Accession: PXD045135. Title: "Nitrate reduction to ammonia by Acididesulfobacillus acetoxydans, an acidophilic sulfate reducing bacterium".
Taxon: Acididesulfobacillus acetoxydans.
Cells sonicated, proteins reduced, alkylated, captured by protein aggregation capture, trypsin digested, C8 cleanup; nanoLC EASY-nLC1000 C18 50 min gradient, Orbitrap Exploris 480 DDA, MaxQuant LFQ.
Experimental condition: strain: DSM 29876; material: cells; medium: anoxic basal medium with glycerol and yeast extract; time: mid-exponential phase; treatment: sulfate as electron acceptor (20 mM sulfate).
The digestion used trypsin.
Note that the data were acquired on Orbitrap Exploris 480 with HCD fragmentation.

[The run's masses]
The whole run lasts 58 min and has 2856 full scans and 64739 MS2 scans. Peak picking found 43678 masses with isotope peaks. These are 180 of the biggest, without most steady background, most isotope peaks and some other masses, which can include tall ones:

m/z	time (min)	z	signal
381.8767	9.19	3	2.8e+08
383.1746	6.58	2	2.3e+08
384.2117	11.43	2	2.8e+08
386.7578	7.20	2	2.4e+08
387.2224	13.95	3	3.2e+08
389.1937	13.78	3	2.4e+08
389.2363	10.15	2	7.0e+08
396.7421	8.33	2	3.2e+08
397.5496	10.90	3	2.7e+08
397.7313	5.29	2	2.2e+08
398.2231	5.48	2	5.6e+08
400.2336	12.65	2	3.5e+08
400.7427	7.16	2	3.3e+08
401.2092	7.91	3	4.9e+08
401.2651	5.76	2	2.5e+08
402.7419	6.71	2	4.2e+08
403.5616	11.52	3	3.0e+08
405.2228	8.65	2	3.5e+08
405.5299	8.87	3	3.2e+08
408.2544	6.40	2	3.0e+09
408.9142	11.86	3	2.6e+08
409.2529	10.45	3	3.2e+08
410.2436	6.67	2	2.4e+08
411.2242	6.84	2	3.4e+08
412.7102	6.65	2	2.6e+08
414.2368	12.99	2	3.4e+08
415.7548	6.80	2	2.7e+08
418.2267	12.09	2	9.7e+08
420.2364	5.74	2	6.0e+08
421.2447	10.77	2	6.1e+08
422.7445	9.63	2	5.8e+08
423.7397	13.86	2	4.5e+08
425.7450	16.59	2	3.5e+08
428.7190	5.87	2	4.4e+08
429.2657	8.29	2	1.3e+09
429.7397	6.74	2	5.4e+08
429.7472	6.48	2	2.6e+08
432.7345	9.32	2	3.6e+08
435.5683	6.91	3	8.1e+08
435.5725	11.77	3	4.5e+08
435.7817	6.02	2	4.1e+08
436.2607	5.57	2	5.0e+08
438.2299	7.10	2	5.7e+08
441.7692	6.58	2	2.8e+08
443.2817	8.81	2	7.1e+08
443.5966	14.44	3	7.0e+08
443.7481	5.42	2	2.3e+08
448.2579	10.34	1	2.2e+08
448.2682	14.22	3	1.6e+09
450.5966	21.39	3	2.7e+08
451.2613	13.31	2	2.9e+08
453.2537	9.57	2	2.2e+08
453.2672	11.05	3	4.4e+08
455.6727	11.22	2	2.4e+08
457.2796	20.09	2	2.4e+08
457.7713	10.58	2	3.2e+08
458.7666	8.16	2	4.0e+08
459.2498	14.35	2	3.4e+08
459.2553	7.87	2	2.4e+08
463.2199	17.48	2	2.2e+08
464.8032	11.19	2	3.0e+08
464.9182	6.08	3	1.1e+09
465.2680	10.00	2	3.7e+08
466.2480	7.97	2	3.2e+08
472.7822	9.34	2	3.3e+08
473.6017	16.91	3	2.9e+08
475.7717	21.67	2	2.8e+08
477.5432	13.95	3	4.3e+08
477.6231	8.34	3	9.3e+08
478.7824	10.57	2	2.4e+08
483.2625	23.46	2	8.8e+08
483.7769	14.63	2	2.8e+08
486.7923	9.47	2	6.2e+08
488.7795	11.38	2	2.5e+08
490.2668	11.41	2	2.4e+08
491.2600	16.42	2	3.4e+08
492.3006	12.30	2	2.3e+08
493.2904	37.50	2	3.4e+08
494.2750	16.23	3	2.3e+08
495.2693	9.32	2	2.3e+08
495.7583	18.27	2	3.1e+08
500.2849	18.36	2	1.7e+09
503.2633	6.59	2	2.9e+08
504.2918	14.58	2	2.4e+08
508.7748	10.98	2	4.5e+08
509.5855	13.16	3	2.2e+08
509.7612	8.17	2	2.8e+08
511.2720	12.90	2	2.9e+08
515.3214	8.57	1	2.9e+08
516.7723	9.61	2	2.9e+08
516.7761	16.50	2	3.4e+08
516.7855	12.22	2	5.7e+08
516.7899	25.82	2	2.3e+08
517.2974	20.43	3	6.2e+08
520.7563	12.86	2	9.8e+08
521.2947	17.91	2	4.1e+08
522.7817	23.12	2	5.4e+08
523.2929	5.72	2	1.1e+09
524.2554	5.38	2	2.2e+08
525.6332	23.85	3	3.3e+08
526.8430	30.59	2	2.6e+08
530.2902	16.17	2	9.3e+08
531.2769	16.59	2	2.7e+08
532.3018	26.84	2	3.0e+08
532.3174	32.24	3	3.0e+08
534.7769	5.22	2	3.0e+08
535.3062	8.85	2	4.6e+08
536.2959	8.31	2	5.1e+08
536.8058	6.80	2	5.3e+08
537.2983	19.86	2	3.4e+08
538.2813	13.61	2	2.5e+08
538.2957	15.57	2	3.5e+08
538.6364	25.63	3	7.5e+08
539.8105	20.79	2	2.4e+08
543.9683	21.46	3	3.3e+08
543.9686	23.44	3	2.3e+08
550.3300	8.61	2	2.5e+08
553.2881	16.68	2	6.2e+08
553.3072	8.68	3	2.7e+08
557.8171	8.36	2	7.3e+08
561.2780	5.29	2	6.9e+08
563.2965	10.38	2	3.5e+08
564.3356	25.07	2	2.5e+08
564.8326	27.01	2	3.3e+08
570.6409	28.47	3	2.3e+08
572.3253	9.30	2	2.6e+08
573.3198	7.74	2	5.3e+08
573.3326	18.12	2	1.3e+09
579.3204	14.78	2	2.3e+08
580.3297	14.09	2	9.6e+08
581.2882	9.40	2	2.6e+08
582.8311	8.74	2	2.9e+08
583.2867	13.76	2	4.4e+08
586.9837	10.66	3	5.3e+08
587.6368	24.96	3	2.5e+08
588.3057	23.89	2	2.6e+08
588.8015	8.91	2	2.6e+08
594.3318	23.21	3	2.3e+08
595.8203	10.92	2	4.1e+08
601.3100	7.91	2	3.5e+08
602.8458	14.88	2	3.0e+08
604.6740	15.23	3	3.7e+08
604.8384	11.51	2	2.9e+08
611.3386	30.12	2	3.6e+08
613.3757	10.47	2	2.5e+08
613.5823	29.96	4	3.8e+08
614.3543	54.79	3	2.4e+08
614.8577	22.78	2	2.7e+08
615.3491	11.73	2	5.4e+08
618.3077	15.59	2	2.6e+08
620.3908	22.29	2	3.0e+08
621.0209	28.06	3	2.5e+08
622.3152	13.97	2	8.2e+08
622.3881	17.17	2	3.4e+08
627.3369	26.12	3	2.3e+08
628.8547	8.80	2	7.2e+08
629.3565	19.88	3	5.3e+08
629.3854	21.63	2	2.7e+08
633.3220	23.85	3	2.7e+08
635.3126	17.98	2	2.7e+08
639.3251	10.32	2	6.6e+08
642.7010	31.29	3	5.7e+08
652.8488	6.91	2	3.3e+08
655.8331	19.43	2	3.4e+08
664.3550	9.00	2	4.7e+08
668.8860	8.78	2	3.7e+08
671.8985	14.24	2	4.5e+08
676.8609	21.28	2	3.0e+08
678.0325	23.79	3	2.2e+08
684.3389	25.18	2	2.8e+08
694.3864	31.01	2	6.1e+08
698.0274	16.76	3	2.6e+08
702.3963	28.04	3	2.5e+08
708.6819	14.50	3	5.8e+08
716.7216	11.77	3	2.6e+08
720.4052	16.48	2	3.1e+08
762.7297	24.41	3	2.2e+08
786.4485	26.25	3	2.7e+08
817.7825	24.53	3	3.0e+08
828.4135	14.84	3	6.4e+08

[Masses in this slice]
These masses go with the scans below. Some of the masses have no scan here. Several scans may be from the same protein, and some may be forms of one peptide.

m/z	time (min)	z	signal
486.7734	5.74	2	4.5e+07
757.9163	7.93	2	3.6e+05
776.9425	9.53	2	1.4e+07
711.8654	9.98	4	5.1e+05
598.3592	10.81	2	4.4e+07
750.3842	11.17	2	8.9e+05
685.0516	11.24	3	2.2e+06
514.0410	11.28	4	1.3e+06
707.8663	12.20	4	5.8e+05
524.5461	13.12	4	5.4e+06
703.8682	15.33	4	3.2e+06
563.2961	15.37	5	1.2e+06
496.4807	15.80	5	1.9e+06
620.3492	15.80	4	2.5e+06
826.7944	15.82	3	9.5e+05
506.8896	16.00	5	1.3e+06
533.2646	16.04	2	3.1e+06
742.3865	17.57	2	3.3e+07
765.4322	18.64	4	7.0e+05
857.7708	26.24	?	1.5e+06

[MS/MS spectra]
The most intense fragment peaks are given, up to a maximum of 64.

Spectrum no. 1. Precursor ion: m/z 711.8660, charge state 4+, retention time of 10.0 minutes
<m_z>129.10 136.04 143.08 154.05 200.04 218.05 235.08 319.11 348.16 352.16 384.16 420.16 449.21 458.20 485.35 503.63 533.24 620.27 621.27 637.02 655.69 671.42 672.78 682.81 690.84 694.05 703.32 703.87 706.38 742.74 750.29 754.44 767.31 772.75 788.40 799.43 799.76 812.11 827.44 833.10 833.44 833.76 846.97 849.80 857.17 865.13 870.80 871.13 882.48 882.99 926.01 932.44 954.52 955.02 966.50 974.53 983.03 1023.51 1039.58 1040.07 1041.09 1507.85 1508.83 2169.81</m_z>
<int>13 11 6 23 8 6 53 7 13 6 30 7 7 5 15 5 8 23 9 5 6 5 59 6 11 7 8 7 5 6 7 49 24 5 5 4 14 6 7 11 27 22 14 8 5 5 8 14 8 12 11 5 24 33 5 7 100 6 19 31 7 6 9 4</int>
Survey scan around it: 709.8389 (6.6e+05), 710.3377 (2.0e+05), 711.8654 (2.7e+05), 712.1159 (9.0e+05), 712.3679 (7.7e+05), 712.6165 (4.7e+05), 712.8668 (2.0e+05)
Possible sequences: {"SM(+15.99)ITGNM(+15.99)IGGSAGQPPKKDEAAGEPLKK": "90%"}
Source protein: Beta-defensin antibiotic antimicrobial defensin beta signal defensin bd-32 defb-32 (DEACI_2519, A0A8S0W8J0)
Fragment assignments:
- y1-H2O, 129.10
- internal AA, 143.08
- b2, 235.08
- internal GNM(+15.99), 319.11
- b3, 348.16
- internal TGNM(+15.99), 420.16
- b4, 449.21
- y4, 485.35
- b6, 620.27
- y20^3, 655.69
- y6, 671.42
- b7-NH3, 750.29
- y14^2, 754.44
- b7, 767.31
- y24^3, 799.43
- y25^3, 833.10
- y25^3 13C, 833.44
- y16^2, 846.97
- y26^3, 870.80
- y26^3 13C, 871.13
- y17^2, 882.48
- y17^2 13C, 882.99
- y18^2, 926.01
- y19^2, 954.52
- y19^2 13C, 955.02
- y20-NH3^2, 974.53
- y20^2, 983.03
- y21^2, 1039.58
- y14, 1507.85

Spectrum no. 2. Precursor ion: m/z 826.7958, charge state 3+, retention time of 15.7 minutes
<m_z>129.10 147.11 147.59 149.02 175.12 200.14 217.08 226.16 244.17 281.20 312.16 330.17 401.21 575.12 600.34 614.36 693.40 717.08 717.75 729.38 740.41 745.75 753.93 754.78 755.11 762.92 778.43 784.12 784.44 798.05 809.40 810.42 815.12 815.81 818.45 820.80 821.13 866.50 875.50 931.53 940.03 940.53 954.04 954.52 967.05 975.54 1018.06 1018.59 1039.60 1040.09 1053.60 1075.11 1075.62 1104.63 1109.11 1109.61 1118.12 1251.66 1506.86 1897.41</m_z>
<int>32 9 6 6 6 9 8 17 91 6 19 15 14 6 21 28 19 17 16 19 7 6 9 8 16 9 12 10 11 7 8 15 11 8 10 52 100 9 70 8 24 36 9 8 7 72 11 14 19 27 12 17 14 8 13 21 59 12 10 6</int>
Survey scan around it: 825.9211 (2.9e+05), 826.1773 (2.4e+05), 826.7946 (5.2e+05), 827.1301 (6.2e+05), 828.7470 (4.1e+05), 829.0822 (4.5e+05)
Possible sequences: {"ESIAKAEPKPAEVRESIAKAEPK": "99%"}
Source protein: Beta-defensin antibiotic antimicrobial defensin beta signal defensin bd-32 defb-32 (DEACI_2519, A0A8S0W8J0)
Fragment assignments:
- y1-H2O, 129.10
- y1, 147.11
- internal AK, 200.14
- b2, 217.08
- y2-H2O, 226.16
- y2, 244.17
- b3-H2O, 312.16
- b3, 330.17
- b4, 401.21
- b6, 600.34
- y11^2, 614.36
- b7, 729.38
- b14^2, 753.93
- y21^3, 754.78
- y21^3 13C, 755.11
- y14^2, 762.92
- b8-NH3, 809.40
- b15^2, 818.45
- p-H2O^3, 820.80
- p-NH3^3, 821.13
- y16-H2O^2, 866.50
- y16^2, 875.50
- y17-NH3^2, 931.53
- y17^2, 940.03
- y17^2 13C, 940.53
- b18^2, 954.04
- b9, 954.52
- y18-NH3^2, 967.05
- y18^2, 975.54
- b19^2, 1018.06
- y19^2, 1039.60
- y19^2 13C, 1040.09
- b20^2, 1053.60
- y20^2, 1075.11
- b11-H2O, 1104.63
- b21-H2O^2, 1109.11
- b21-NH3^2, 1109.61
- b21^2, 1118.12
- b12, 1251.66
- b14, 1506.86

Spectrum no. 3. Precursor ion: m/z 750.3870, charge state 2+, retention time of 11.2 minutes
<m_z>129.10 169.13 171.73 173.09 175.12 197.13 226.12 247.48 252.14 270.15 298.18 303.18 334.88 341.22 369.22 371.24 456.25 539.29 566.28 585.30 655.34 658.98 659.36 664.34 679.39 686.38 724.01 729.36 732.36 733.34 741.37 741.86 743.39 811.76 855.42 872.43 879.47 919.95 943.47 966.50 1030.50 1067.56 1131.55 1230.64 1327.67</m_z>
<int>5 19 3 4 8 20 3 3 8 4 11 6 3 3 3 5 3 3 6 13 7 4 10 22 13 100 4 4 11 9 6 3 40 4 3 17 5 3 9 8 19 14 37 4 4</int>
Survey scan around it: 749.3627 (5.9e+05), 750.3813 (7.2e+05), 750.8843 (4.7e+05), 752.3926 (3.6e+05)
Possible sequences: {"ATPVTSAEPQM(+15.99)PVR": "99%"}
Source protein: Beta-defensin antibiotic antimicrobial defensin beta signal defensin bd-32 defb-32 (DEACI_2519, A0A8S0W8J0)
Fragment assignments:
- internal PV-CO, 169.13
- b2, 173.09
- y1, 175.12
- internal PV, 197.13
- b3-H2O, 252.14
- b3, 270.15
- internal TPV, 298.18
- a4, 341.22
- b4, 369.22
- y3, 371.24
- internal PVTSA, 456.25
- b6-H2O, 539.29
- y10^2, 566.28
- y12-H2O^2, 655.34
- y12^2, 664.34
- y6-CH4SO, 679.39
- p-H2O^2, 741.37
- p-NH3^2, 741.86
- y6, 743.39
- y7-NH3, 855.42
- y7, 872.43
- y8-CH4SO, 879.47
- y8, 943.47
- y9, 1030.50
- y10-CH4SO, 1067.56
- y10, 1131.55
- y11, 1230.64
- y12, 1327.67

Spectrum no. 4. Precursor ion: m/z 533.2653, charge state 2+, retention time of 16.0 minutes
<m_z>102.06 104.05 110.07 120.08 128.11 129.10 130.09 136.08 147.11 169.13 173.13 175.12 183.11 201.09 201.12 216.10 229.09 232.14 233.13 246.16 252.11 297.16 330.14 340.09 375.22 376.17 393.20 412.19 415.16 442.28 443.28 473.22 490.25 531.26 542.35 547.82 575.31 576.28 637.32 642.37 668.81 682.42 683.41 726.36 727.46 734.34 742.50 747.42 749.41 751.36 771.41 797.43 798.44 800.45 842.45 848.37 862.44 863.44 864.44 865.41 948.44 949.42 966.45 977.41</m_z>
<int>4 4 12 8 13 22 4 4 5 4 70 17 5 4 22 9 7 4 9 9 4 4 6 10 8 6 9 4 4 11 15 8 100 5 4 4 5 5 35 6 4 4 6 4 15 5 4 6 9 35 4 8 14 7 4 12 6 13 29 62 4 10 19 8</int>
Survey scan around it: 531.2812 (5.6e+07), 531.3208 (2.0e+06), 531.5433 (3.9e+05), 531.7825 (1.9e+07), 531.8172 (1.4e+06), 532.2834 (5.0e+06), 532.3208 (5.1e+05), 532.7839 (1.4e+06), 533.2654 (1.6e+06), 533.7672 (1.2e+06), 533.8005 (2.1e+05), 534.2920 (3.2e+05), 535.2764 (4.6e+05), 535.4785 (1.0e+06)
Possible sequences: {"VTNNFPSMR": "99%"}
Source protein: Beta-defensin antibiotic antimicrobial defensin beta signal defensin bd-32 defb-32 (DEACI_2519, A0A8S0W8J0)
Fragment assignments:
- imm. M, 104.05
- imm. F, 120.08
- a2, 173.13
- y1, 175.12
- b2-H2O, 183.11
- b2, 201.12
- internal TN, 216.10
- internal NN, 229.09
- b3-H2O, 297.16
- internal TNN, 330.14
- y3-NH3, 376.17
- y3, 393.20
- b4-NH3, 412.19
- y4-NH3, 473.22
- y4, 490.25
- b5, 576.28
- y5, 637.32
- y6-NH3, 734.34
- y6, 751.36
- y7-NH3, 848.37
- y7, 865.41
- y8-H2O, 948.44
- y8-NH3, 949.42
- y8, 966.45

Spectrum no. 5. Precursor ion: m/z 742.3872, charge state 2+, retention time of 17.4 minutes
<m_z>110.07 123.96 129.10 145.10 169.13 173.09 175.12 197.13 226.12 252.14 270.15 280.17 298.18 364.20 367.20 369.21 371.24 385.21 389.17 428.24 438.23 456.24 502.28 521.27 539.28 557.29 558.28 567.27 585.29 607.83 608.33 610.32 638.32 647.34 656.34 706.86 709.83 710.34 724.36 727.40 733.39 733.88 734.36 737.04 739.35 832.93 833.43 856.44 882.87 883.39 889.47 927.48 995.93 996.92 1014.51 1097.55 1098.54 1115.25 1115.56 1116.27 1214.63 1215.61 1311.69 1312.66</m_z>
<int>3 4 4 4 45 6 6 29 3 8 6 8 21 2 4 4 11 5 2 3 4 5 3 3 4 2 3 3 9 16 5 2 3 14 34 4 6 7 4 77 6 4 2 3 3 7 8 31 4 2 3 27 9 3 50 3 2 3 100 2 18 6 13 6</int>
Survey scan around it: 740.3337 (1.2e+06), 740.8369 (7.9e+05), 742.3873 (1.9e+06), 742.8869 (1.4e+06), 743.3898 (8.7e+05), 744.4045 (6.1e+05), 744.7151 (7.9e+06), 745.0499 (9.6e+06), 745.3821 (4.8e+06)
Compared with scan 3, the neutral mass is about 16.00 Da lighter. Recurring here: scan 3's b2, b3, b4, y1 and y3. Shifted by that mass: scan 3's y6 to 727.40, y7 to 856.44, y8 to 927.48, y9 to 1014.51, y10 to 1115.56.
Possible sequences: {"ATPVTSAEPQMPVR": "99%"}
Source protein: Beta-defensin antibiotic antimicrobial defensin beta signal defensin bd-32 defb-32 (DEACI_2519, A0A8S0W8J0)
Fragment assignments:
- a2, 145.10
- internal PV-CO, 169.13
- b2, 173.09
- y1, 175.12
- internal PV, 197.13
- internal PQ, 226.12
- b3-H2O, 252.14
- b3, 270.15
- internal TPV-H2O, 280.17
- internal TPV, 298.18
- b4, 369.21
- y3, 371.24
- internal PVTS, 385.21
- internal TSAE, 389.17
- y4, 502.28
- b6-H2O, 539.28
- y10^2, 558.28
- internal PVTSAE, 585.29
- b7-H2O, 610.32
- y12-H2O^2, 647.34
- y12^2, 656.34
- y6, 727.40
- p-NH3^2, 733.88
- y7, 856.44
- y8, 927.48
- y9, 1014.51
- y10-H2O, 1097.55
- y10-NH3, 1098.54
- y10, 1115.56
- y11, 1214.63
- y12, 1311.69

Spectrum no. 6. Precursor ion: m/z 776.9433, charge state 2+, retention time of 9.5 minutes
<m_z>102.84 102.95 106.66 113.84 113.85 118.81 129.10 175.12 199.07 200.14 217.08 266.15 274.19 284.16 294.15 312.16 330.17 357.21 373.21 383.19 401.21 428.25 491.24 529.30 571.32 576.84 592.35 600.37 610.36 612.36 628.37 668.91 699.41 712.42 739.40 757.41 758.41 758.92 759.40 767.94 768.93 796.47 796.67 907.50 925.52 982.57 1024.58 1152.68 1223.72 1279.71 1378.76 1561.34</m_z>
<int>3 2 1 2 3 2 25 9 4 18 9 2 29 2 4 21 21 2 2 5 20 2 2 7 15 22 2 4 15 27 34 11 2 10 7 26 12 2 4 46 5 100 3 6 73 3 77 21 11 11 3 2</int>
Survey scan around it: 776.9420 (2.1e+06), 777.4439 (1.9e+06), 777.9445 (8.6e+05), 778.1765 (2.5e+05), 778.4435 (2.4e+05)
Possible sequences: {"ESIAKVEPKPAEVR": "99%"}
Source protein: Beta-defensin antibiotic antimicrobial defensin beta signal defensin bd-32 defb-32 (DEACI_2519, A0A8S0W8J0)
Fragment assignments:
- y1, 175.12
- b2-H2O, 199.07
- internal AK, 200.14
- b2, 217.08
- y2, 274.19
- b3-H2O, 312.16
- b3, 330.17
- internal KVE, 357.21
- a4, 373.21
- b4-H2O, 383.19
- b4, 401.21
- internal AKVE, 428.25
- b5, 529.30
- y5, 571.32
- y10^2, 576.84
- a6, 600.37
- b6-H2O, 610.36
- y11^2, 612.36
- b6, 628.37
- y12^2, 668.91
- y6, 699.41
- y13^2, 712.42
- b7-H2O, 739.40
- b7, 757.41
- p-H2O^2, 767.94
- y7, 796.47
- y8-H2O, 907.50
- y8, 925.52
- b9, 982.57
- y9, 1024.58
- y10, 1152.68
- y11, 1223.72
- b12, 1279.71
- b13, 1378.76

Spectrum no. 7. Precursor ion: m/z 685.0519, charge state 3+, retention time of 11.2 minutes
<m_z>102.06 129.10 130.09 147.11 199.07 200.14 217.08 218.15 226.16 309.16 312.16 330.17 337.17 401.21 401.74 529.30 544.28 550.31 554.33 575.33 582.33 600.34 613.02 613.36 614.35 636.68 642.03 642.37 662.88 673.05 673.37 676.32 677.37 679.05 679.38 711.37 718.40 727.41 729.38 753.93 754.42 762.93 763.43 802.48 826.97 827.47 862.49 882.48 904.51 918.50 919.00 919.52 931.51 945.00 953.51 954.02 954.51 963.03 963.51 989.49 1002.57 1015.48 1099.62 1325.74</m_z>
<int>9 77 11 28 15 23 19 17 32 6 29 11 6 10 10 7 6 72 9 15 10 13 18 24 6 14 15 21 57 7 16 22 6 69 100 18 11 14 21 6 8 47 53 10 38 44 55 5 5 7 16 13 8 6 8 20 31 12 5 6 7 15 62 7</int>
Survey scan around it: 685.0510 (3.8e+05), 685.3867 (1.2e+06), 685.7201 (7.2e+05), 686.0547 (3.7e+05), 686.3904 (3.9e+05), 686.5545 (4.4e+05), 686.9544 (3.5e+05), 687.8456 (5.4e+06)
Against scan 2, this peptide measures about 425.23 Da lighter. The peaks in common include scan 2's b2, b3, b4, b6, b7, b14^2, b18^2 and y1. Shifted by that mass, divided by the ion's charge: that scan's y11^2 to 401.74 (y7^2 here), y14^2 to 550.31 (y10^2 here), y16^2 to 662.88 (y12^2 here), y17^2 to 727.41 (y13^2 here), y18^2 to 762.93 (y14^2 here).
Possible sequences: {"ESIAKAEPKPAEVRESIAK": "99%"}
Source protein: Beta-defensin antibiotic antimicrobial defensin beta signal defensin bd-32 defb-32 (DEACI_2519, A0A8S0W8J0)
Fragment assignments:
- a1, 102.06
- y1-H2O, 129.10
- y1-NH3, 130.09
- y1, 147.11
- b2-H2O, 199.07
- y2-H2O, 200.14
- b2, 217.08
- y2, 218.15
- internal PK, 226.16
- b3-H2O, 312.16
- b3, 330.17
- b4, 401.21
- y7^2, 401.74
- b5, 529.30
- y10^2, 550.31
- y16^3, 575.33
- b6-H2O, 582.33
- b6, 600.34
- y11^2, 614.35
- y12^2, 662.88
- p-H2O^3, 679.05
- p-NH3^3, 679.38
- b7-H2O, 711.37
- y13-H2O^2, 718.40
- y13^2, 727.41
- b7, 729.38
- b14^2, 753.93
- y14-NH3^2, 754.42
- y14^2, 762.93
- y14^2 13C, 763.43
- y7, 802.48
- y15^2, 826.97
- y15^2 13C, 827.47
- y16^2, 862.49
- b17^2, 918.50
- b17^2 13C, 919.00
- b18-H2O^2, 945.00
- b18^2, 954.02
- b18^2 13C, 954.51
- y9, 1002.57
- y10, 1099.62

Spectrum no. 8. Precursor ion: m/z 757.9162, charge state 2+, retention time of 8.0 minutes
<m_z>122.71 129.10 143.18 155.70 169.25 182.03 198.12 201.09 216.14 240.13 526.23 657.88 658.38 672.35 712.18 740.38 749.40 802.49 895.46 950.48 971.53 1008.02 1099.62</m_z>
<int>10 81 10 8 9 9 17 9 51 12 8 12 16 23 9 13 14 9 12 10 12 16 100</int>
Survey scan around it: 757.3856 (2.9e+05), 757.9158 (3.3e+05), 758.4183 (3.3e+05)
Possible sequences: {"AESKPAEVRESIAK": "60%"}
Source protein: Beta-defensin antibiotic antimicrobial defensin beta signal defensin bd-32 defb-32 (DEACI_2519, A0A8S0W8J0), if the peptide is right
Fragment assignments:
- y1-H2O, 129.10
- b2, 201.09
- y12^2, 657.88
- y12^2 13C, 658.38
- p-NH3^2, 749.40
- y7, 802.49
- y10, 1099.62

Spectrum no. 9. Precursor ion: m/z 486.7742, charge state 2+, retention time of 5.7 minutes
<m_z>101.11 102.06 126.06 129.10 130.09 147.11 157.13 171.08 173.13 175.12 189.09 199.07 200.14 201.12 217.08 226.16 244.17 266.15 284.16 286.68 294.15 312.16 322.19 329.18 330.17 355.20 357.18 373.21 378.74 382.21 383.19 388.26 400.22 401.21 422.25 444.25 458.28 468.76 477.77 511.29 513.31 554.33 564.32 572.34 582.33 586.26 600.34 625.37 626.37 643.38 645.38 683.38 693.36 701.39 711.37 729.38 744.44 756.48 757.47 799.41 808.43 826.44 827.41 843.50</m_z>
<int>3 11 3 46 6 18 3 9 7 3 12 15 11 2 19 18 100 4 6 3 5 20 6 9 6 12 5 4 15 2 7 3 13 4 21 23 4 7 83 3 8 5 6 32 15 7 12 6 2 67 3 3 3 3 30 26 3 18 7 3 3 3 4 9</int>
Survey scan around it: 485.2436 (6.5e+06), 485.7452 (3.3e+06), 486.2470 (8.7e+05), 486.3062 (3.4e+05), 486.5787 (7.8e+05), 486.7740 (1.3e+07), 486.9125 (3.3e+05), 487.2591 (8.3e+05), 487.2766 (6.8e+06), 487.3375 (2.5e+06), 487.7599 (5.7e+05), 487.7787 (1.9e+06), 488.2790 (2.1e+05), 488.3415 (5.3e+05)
Against scan 7, this peptide measures about 1080.60 Da lighter. Shared peaks include that scan's b2, b3, b4, b6, b7 and y1. Moved by the same mass, divided by the ion's charge: that scan's y15^2 to 286.68 (y5^2 here), y16^2 to 322.19 (y6^2 here).
Possible sequences: {"ESIAKAEPK": "99%"}
Source protein: Beta-defensin antibiotic antimicrobial defensin beta signal defensin bd-32 defb-32 (DEACI_2519, A0A8S0W8J0)
Fragment assignments:
- imm. K, 101.11
- a1, 102.06
- y1-H2O, 129.10
- y1-NH3, 130.09
- y1, 147.11
- internal SI-CO, 173.13
- a2, 189.09
- b2-H2O, 199.07
- internal AK, 200.14
- internal SI, 201.12
- b2, 217.08
- y2-H2O, 226.16
- y2, 244.17
- y5^2, 286.68
- b3-H2O, 312.16
- y6^2, 322.19
- internal KAE, 329.18
- b3, 330.17
- y3-H2O, 355.20
- y3, 373.21
- y7^2, 378.74
- b4-H2O, 383.19
- internal AKAE, 400.22
- b4, 401.21
- y8^2, 422.25
- y4, 444.25
- p-H2O^2, 477.77
- b5-H2O, 511.29
- y5-H2O, 554.33
- y5, 572.34
- b6-H2O, 582.33
- b6, 600.34
- y6-H2O, 625.37
- y6, 643.38
- a7, 701.39
- b7-H2O, 711.37
- b7, 729.38
- b8-H2O, 808.43
- b8, 826.44
- y8, 843.50

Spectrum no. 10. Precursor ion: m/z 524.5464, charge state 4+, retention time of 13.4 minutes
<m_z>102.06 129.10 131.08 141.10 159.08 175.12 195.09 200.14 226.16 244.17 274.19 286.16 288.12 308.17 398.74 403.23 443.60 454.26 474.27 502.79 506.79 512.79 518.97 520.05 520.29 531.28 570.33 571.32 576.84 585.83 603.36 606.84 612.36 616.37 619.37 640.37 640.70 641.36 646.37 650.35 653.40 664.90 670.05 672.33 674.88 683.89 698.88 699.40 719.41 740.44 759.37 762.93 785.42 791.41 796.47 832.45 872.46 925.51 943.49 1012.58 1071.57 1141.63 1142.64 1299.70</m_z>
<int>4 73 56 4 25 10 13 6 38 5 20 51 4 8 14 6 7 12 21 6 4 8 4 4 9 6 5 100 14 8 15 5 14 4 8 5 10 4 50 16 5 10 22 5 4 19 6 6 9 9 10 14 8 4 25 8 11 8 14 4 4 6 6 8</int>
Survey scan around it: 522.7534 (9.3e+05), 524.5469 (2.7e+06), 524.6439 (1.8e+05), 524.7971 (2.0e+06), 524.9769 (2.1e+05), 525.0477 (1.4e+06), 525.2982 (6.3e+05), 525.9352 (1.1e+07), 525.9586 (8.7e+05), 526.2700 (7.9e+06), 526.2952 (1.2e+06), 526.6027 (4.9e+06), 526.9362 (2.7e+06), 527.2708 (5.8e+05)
Relative to scan 6, this peptide measures about 542.28 Da heavier. Recurring here: that scan's y1, y2, y5, y7, y8 and y11^2. Moved by the same mass: that scan's b2 to 759.37 (b7 here), b3 to 872.46 (b8 here), b4 to 943.49 (b9 here), b7 to 1299.70 (b12 here).
Possible sequences: {"SAEVRESIAKVEPKPAEVR": "99%"}
Source protein: Beta-defensin antibiotic antimicrobial defensin beta signal defensin bd-32 defb-32 (DEACI_2519, A0A8S0W8J0)
Fragment assignments:
- imm. E, 102.06
- a2, 131.08
- b2, 159.08
- y1, 175.12
- internal AK, 200.14
- internal PK, 226.16
- y2, 274.19
- y5^2, 286.16
- b3, 288.12
- y7^2, 398.74
- y3, 403.23
- y8-H2O^2, 454.26
- y4, 474.27
- y18^4, 502.79
- y9^2, 512.79
- p-H2O^4, 520.05
- p-NH3^4, 520.29
- y15^3, 570.33
- y5, 571.32
- b11^2, 585.83
- y16^3, 603.36
- y11^2, 612.36
- y17^3, 646.37
- b12^2, 650.35
- y18^3, 670.05
- b6, 672.33
- b13^2, 698.88
- b7, 759.37
- b14^2, 762.93
- y7, 796.47
- b8, 872.46
- y8, 925.51
- b9, 943.49
- b12, 1299.70

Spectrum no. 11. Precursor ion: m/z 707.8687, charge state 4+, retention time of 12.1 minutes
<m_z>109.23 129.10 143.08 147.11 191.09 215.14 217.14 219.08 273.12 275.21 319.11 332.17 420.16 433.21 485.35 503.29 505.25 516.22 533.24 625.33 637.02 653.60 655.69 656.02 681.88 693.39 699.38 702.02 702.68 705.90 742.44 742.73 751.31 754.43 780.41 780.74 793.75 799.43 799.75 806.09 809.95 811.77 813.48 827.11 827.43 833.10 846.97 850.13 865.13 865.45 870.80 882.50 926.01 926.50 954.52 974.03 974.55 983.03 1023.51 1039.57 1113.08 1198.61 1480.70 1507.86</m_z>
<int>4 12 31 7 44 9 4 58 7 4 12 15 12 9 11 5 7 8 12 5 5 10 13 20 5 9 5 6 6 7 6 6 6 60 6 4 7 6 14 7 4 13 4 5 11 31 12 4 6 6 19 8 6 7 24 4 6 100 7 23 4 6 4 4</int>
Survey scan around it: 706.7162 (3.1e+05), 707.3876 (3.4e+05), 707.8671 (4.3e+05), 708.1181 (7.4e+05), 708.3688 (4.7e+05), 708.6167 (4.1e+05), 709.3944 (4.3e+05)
Relative to scan 1, this peptide measures about 15.99 Da lighter. Recurring here: that scan's y18^2, y19^2, y20^2, y20^3, y21^2, y24^3, y25^3 and y26^3. Shifted by that mass: that scan's b2 to 219.08, b3 to 332.17, b4 to 433.21, b7 to 751.31.
Possible sequences: {"SMITGNM(+15.99)IGGSAGQPPKKDEAAGEPLKK": "99%"}
Source protein: Beta-defensin antibiotic antimicrobial defensin beta signal defensin bd-32 defb-32 (DEACI_2519, A0A8S0W8J0)
Fragment assignments:
- y1-H2O, 129.10
- internal AA, 143.08
- y1, 147.11
- a2, 191.09
- internal IT, 215.14
- b2, 219.08
- internal TGN, 273.12
- y2, 275.21
- internal GNM(+15.99), 319.11
- b3, 332.17
- internal TGNM(+15.99), 420.16
- b4, 433.21
- y4, 485.35
- y14^3, 503.29
- y20^3, 655.69
- y20^3 13C, 656.02
- y21^3, 693.39
- y13^2, 705.90
- y7, 742.44
- b7, 751.31
- y14^2, 754.43
- y23^3, 780.41
- y24^3, 799.43
- y15-NH3^2, 809.95
- y8, 813.48
- y25^3, 833.10
- y16^2, 846.97
- y26^3, 870.80
- y17^2, 882.50
- y18^2, 926.01
- y18^2 13C, 926.50
- y19^2, 954.52
- y20-H2O^2, 974.03
- y20^2, 983.03
- y21^2, 1039.57
- y22^2, 1113.08
- y24^2, 1198.61
- y14, 1507.86

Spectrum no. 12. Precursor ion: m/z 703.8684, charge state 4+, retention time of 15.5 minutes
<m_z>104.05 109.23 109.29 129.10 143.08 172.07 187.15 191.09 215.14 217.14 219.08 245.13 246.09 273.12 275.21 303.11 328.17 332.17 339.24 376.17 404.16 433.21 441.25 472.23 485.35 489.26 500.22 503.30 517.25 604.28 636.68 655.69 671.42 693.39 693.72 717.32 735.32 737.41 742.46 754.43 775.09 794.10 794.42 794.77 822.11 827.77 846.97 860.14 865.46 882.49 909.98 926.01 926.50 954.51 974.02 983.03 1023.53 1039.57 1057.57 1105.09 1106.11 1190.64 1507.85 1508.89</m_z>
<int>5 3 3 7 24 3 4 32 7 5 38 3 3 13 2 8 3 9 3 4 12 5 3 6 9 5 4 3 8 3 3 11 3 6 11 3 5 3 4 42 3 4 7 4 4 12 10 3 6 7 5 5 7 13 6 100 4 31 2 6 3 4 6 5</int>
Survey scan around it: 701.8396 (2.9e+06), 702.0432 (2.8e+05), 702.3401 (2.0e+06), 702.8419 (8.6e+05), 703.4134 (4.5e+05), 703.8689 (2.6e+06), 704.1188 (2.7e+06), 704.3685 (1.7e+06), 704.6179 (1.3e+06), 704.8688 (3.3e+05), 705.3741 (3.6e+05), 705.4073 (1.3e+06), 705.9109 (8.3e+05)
Compared with scan 11, this peptide measures about 16.00 Da lighter. Shared peaks include scan 11's y16^2, y17^2, y18^2, y19^2, y20^2, y20^3, y21^2 and y21^3. Shifted by that mass, divided by the ion's charge: scan 11's b7 to 735.32, y22^2 to 1105.09, y23^3 to 775.09, y25^3 to 827.77, y26^3 to 865.46.
Possible sequences: {"SMITGNMIGGSAGQPPKKDEAAGEPLKK": "99%"}
Source protein: Beta-defensin antibiotic antimicrobial defensin beta signal defensin bd-32 defb-32 (DEACI_2519, A0A8S0W8J0)
Fragment assignments:
- imm. M, 104.05
- y1-H2O, 129.10
- internal AA, 143.08
- internal GN, 172.07
- internal IT-CO, 187.15
- a2, 191.09
- internal IT, 215.14
- internal MI-CO, 217.14
- b2, 219.08
- internal MI, 245.13
- internal NM, 246.09
- internal TGN, 273.12
- y2, 275.21
- internal GNM, 303.11
- b3, 332.17
- internal PLK, 339.24
- internal TGNM, 404.16
- b4, 433.21
- b5-H2O, 472.23
- y4, 485.35
- y14^3, 503.30
- b6, 604.28
- y19^3, 636.68
- y20^3, 655.69
- y6, 671.42
- y21^3, 693.39
- b7-H2O, 717.32
- b7, 735.32
- y7, 742.46
- y14^2, 754.43
- y23^3, 775.09
- y25^3, 827.77
- y16^2, 846.97
- y26^3, 865.46
- y17^2, 882.49
- y18^2, 926.01
- y18^2 13C, 926.50
- y19^2, 954.51
- y20-H2O^2, 974.02
- y20^2, 983.03
- y21^2, 1039.57
- y10, 1057.57
- y22^2, 1105.09
- y24^2, 1190.64
- y14, 1507.85

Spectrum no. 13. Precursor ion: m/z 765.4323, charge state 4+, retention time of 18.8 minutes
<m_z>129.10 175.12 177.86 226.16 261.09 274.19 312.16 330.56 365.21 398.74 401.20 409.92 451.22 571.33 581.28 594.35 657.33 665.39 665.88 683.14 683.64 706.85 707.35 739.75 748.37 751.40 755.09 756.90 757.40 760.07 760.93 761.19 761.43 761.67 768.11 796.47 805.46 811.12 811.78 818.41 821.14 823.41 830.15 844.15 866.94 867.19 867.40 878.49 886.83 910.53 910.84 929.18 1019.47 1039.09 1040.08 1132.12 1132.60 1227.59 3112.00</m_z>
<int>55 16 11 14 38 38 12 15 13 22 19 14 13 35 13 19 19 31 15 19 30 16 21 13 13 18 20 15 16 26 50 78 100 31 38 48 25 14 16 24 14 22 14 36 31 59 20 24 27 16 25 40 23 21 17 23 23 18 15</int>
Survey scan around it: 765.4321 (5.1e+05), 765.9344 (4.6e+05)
Relative to scan 6, this peptide measures about 1505.83 Da heavier. Recurring here: that scan's b4, b7, y1, y2, y5 and y7.
Possible sequences: {"ESIAKVEPKPAEVRESIAKAEPKPAEVR": "90%"}
Source protein: Beta-defensin antibiotic antimicrobial defensin beta signal defensin bd-32 defb-32 (DEACI_2519, A0A8S0W8J0)
Fragment assignments:
- y1, 175.12
- y2, 274.19
- b3-H2O, 312.16
- y7^2, 398.74
- b4, 401.20
- y5, 571.33
- y25^4, 683.14
- b21^3, 755.09
- b7, 757.40
- p-H2O^4, 760.93
- p-NH3^4, 761.19
- y21^3, 768.11
- y7, 796.47
- y22^3, 811.12
- b23^3, 830.15
- y23^3, 844.15
- y24^3, 886.83
- y25^3, 910.53
- b26^3, 929.18
- y19^2, 1039.09
- b21^2, 1132.12

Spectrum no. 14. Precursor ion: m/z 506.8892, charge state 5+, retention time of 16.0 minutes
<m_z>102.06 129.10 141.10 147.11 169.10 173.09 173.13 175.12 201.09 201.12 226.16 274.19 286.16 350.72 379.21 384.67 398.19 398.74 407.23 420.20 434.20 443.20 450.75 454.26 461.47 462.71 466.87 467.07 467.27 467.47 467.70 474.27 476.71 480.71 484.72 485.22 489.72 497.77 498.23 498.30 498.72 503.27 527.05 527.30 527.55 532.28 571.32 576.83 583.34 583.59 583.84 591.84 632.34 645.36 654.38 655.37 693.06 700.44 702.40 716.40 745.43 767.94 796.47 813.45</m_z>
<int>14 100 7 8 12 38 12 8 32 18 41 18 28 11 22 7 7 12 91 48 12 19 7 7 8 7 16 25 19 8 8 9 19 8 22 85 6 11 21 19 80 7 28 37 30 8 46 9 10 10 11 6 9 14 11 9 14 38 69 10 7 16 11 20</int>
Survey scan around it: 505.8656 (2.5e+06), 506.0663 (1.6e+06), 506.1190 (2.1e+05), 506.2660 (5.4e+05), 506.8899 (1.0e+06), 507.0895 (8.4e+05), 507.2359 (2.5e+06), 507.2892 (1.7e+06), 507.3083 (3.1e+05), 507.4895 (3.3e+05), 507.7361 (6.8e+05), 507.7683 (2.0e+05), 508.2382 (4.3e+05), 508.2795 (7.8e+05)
Against scan 6, this peptide measures about 977.54 Da heavier. The peaks in common include that scan's y1, y2, y5, y7 and y10^2.
Possible sequences: {"AEPKPAEVRESIAKVEPKPAEVR": "75%", "VEPKPAEVRESIAKAEPKPAEVR": "10%"}
Another sequence also explains some of the peaks.
Source protein: Beta-defensin antibiotic antimicrobial defensin beta signal defensin bd-32 defb-32 (DEACI_2519, A0A8S0W8J0), if the peptide is right
Fragment assignments under the best match:
- imm. E, 102.06
- a2, 173.09
- y1, 175.12
- b2, 201.09
- y2, 274.19
- y5^2, 286.16
- y7^2, 398.74
- y8-H2O^2, 454.26
- y21^5, 466.87
- y21^5 13C, 467.07
- y21^5 13C2, 467.27
- y21^5 13C3, 467.47
- y4, 474.27
- y5, 571.32
- y10^2, 576.83
- b12-H2O^2, 645.36
- y19^3, 702.40
- y14-H2O^2, 767.94
- y7, 796.47

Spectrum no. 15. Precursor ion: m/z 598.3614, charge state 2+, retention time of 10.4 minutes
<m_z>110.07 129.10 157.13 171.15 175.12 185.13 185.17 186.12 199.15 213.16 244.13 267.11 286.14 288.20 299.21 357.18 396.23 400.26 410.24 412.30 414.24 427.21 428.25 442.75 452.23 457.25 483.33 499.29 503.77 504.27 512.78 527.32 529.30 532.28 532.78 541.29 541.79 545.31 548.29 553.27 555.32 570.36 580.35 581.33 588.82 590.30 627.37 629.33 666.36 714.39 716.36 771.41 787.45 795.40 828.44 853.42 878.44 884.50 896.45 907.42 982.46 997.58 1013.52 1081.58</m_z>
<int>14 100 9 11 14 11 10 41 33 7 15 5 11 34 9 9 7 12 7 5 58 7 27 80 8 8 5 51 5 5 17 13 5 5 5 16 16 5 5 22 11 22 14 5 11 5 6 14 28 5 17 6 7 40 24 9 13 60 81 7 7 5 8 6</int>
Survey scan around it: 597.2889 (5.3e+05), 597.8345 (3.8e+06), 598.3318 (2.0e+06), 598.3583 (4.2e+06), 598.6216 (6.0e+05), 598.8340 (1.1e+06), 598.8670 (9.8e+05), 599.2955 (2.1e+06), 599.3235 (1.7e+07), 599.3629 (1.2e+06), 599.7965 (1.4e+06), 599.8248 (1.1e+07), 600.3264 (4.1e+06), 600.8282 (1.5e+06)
Possible sequences: {"VVLPGGKTPATR": "90%"}
Source protein: Beta-defensin antibiotic antimicrobial defensin beta signal defensin bd-32 defb-32 (DEACI_2519, A0A8S0W8J0)
Fragment assignments:
- a2, 171.15
- y1, 175.12
- b2, 199.15
- y9^2, 442.75
- y10^2, 499.29
- y5, 545.31
- y8, 787.45
- y9, 884.50
- y10, 997.58
Probable co-eluting peptide: VLEHSPEDIR, 2+, precursor 597.81. Ions: b2 213.16, y2 288.20, y5 629.33, y6 716.36, y7 853.42, b8 907.42, y8 982.46

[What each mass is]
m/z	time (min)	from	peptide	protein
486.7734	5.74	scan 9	ESIAKAEPK	Beta-defensin antibiotic antimicrobial defensin beta signal defensin bd-32 defb-32 (A0A8S0W8J0)
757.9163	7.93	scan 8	AESKPAEVRESIAK (uncertain)	Beta-defensin antibiotic antimicrobial defensin beta signal defensin bd-32 defb-32 (A0A8S0W8J0), if the peptide is right
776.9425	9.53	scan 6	ESIAKVEPKPAEVR	Beta-defensin antibiotic antimicrobial defensin beta signal defensin bd-32 defb-32 (A0A8S0W8J0)
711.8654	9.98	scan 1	SM(+15.99)ITGNM(+15.99)IGGSAGQPPKKDEAAGEPLKK	Beta-defensin antibiotic antimicrobial defensin beta signal defensin bd-32 defb-32 (A0A8S0W8J0)
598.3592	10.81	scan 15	VVLPGGKTPATR	Beta-defensin antibiotic antimicrobial defensin beta signal defensin bd-32 defb-32 (A0A8S0W8J0)
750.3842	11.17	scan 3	ATPVTSAEPQM(+15.99)PVR	Beta-defensin antibiotic antimicrobial defensin beta signal defensin bd-32 defb-32 (A0A8S0W8J0)
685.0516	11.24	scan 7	ESIAKAEPKPAEVRESIAK	Beta-defensin antibiotic antimicrobial defensin beta signal defensin bd-32 defb-32 (A0A8S0W8J0)
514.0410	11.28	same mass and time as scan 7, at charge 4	ESIAKAEPKPAEVRESIAK	Beta-defensin antibiotic antimicrobial defensin beta signal defensin bd-32 defb-32 (A0A8S0W8J0)
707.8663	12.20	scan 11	SMITGNM(+15.99)IGGSAGQPPKKDEAAGEPLKK	Beta-defensin antibiotic antimicrobial defensin beta signal defensin bd-32 defb-32 (A0A8S0W8J0)
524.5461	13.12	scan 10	SAEVRESIAKVEPKPAEVR	Beta-defensin antibiotic antimicrobial defensin beta signal defensin bd-32 defb-32 (A0A8S0W8J0)
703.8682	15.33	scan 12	SMITGNMIGGSAGQPPKKDEAAGEPLKK	Beta-defensin antibiotic antimicrobial defensin beta signal defensin bd-32 defb-32 (A0A8S0W8J0)
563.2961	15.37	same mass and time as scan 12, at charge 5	SMITGNMIGGSAGQPPKKDEAAGEPLKK	Beta-defensin antibiotic antimicrobial defensin beta signal defensin bd-32 defb-32 (A0A8S0W8J0)
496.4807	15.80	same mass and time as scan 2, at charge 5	ESIAKAEPKPAEVRESIAKAEPK	Beta-defensin antibiotic antimicrobial defensin beta signal defensin bd-32 defb-32 (A0A8S0W8J0)
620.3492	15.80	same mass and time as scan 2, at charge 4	ESIAKAEPKPAEVRESIAKAEPK	Beta-defensin antibiotic antimicrobial defensin beta signal defensin bd-32 defb-32 (A0A8S0W8J0)
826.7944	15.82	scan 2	ESIAKAEPKPAEVRESIAKAEPK	Beta-defensin antibiotic antimicrobial defensin beta signal defensin bd-32 defb-32 (A0A8S0W8J0)
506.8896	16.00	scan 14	AEPKPAEVRESIAKVEPKPAEVR (uncertain)	Beta-defensin antibiotic antimicrobial defensin beta signal defensin bd-32 defb-32 (A0A8S0W8J0), if the peptide is right
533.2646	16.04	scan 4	VTNNFPSMR	Beta-defensin antibiotic antimicrobial defensin beta signal defensin bd-32 defb-32 (A0A8S0W8J0)
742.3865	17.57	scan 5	ATPVTSAEPQMPVR	Beta-defensin antibiotic antimicrobial defensin beta signal defensin bd-32 defb-32 (A0A8S0W8J0)
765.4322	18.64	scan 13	ESIAKVEPKPAEVRESIAKAEPKPAEVR	Beta-defensin antibiotic antimicrobial defensin beta signal defensin bd-32 defb-32 (A0A8S0W8J0)
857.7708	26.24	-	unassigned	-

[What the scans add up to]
- Scans 1, 2, 3, 4, 5, 6, 7, 9, 10, 11, 12, 13 and 15: 10 peptides of Beta-defensin antibiotic antimicrobial defensin beta signal defensin bd-32 defb-32 (DEACI_2519, A0A8S0W8J0). These scans cover residues 79-87, 127-152, 172-199, 297-343 and 353-375 of its 630 residues. Scans 8 and 14 may belong here too.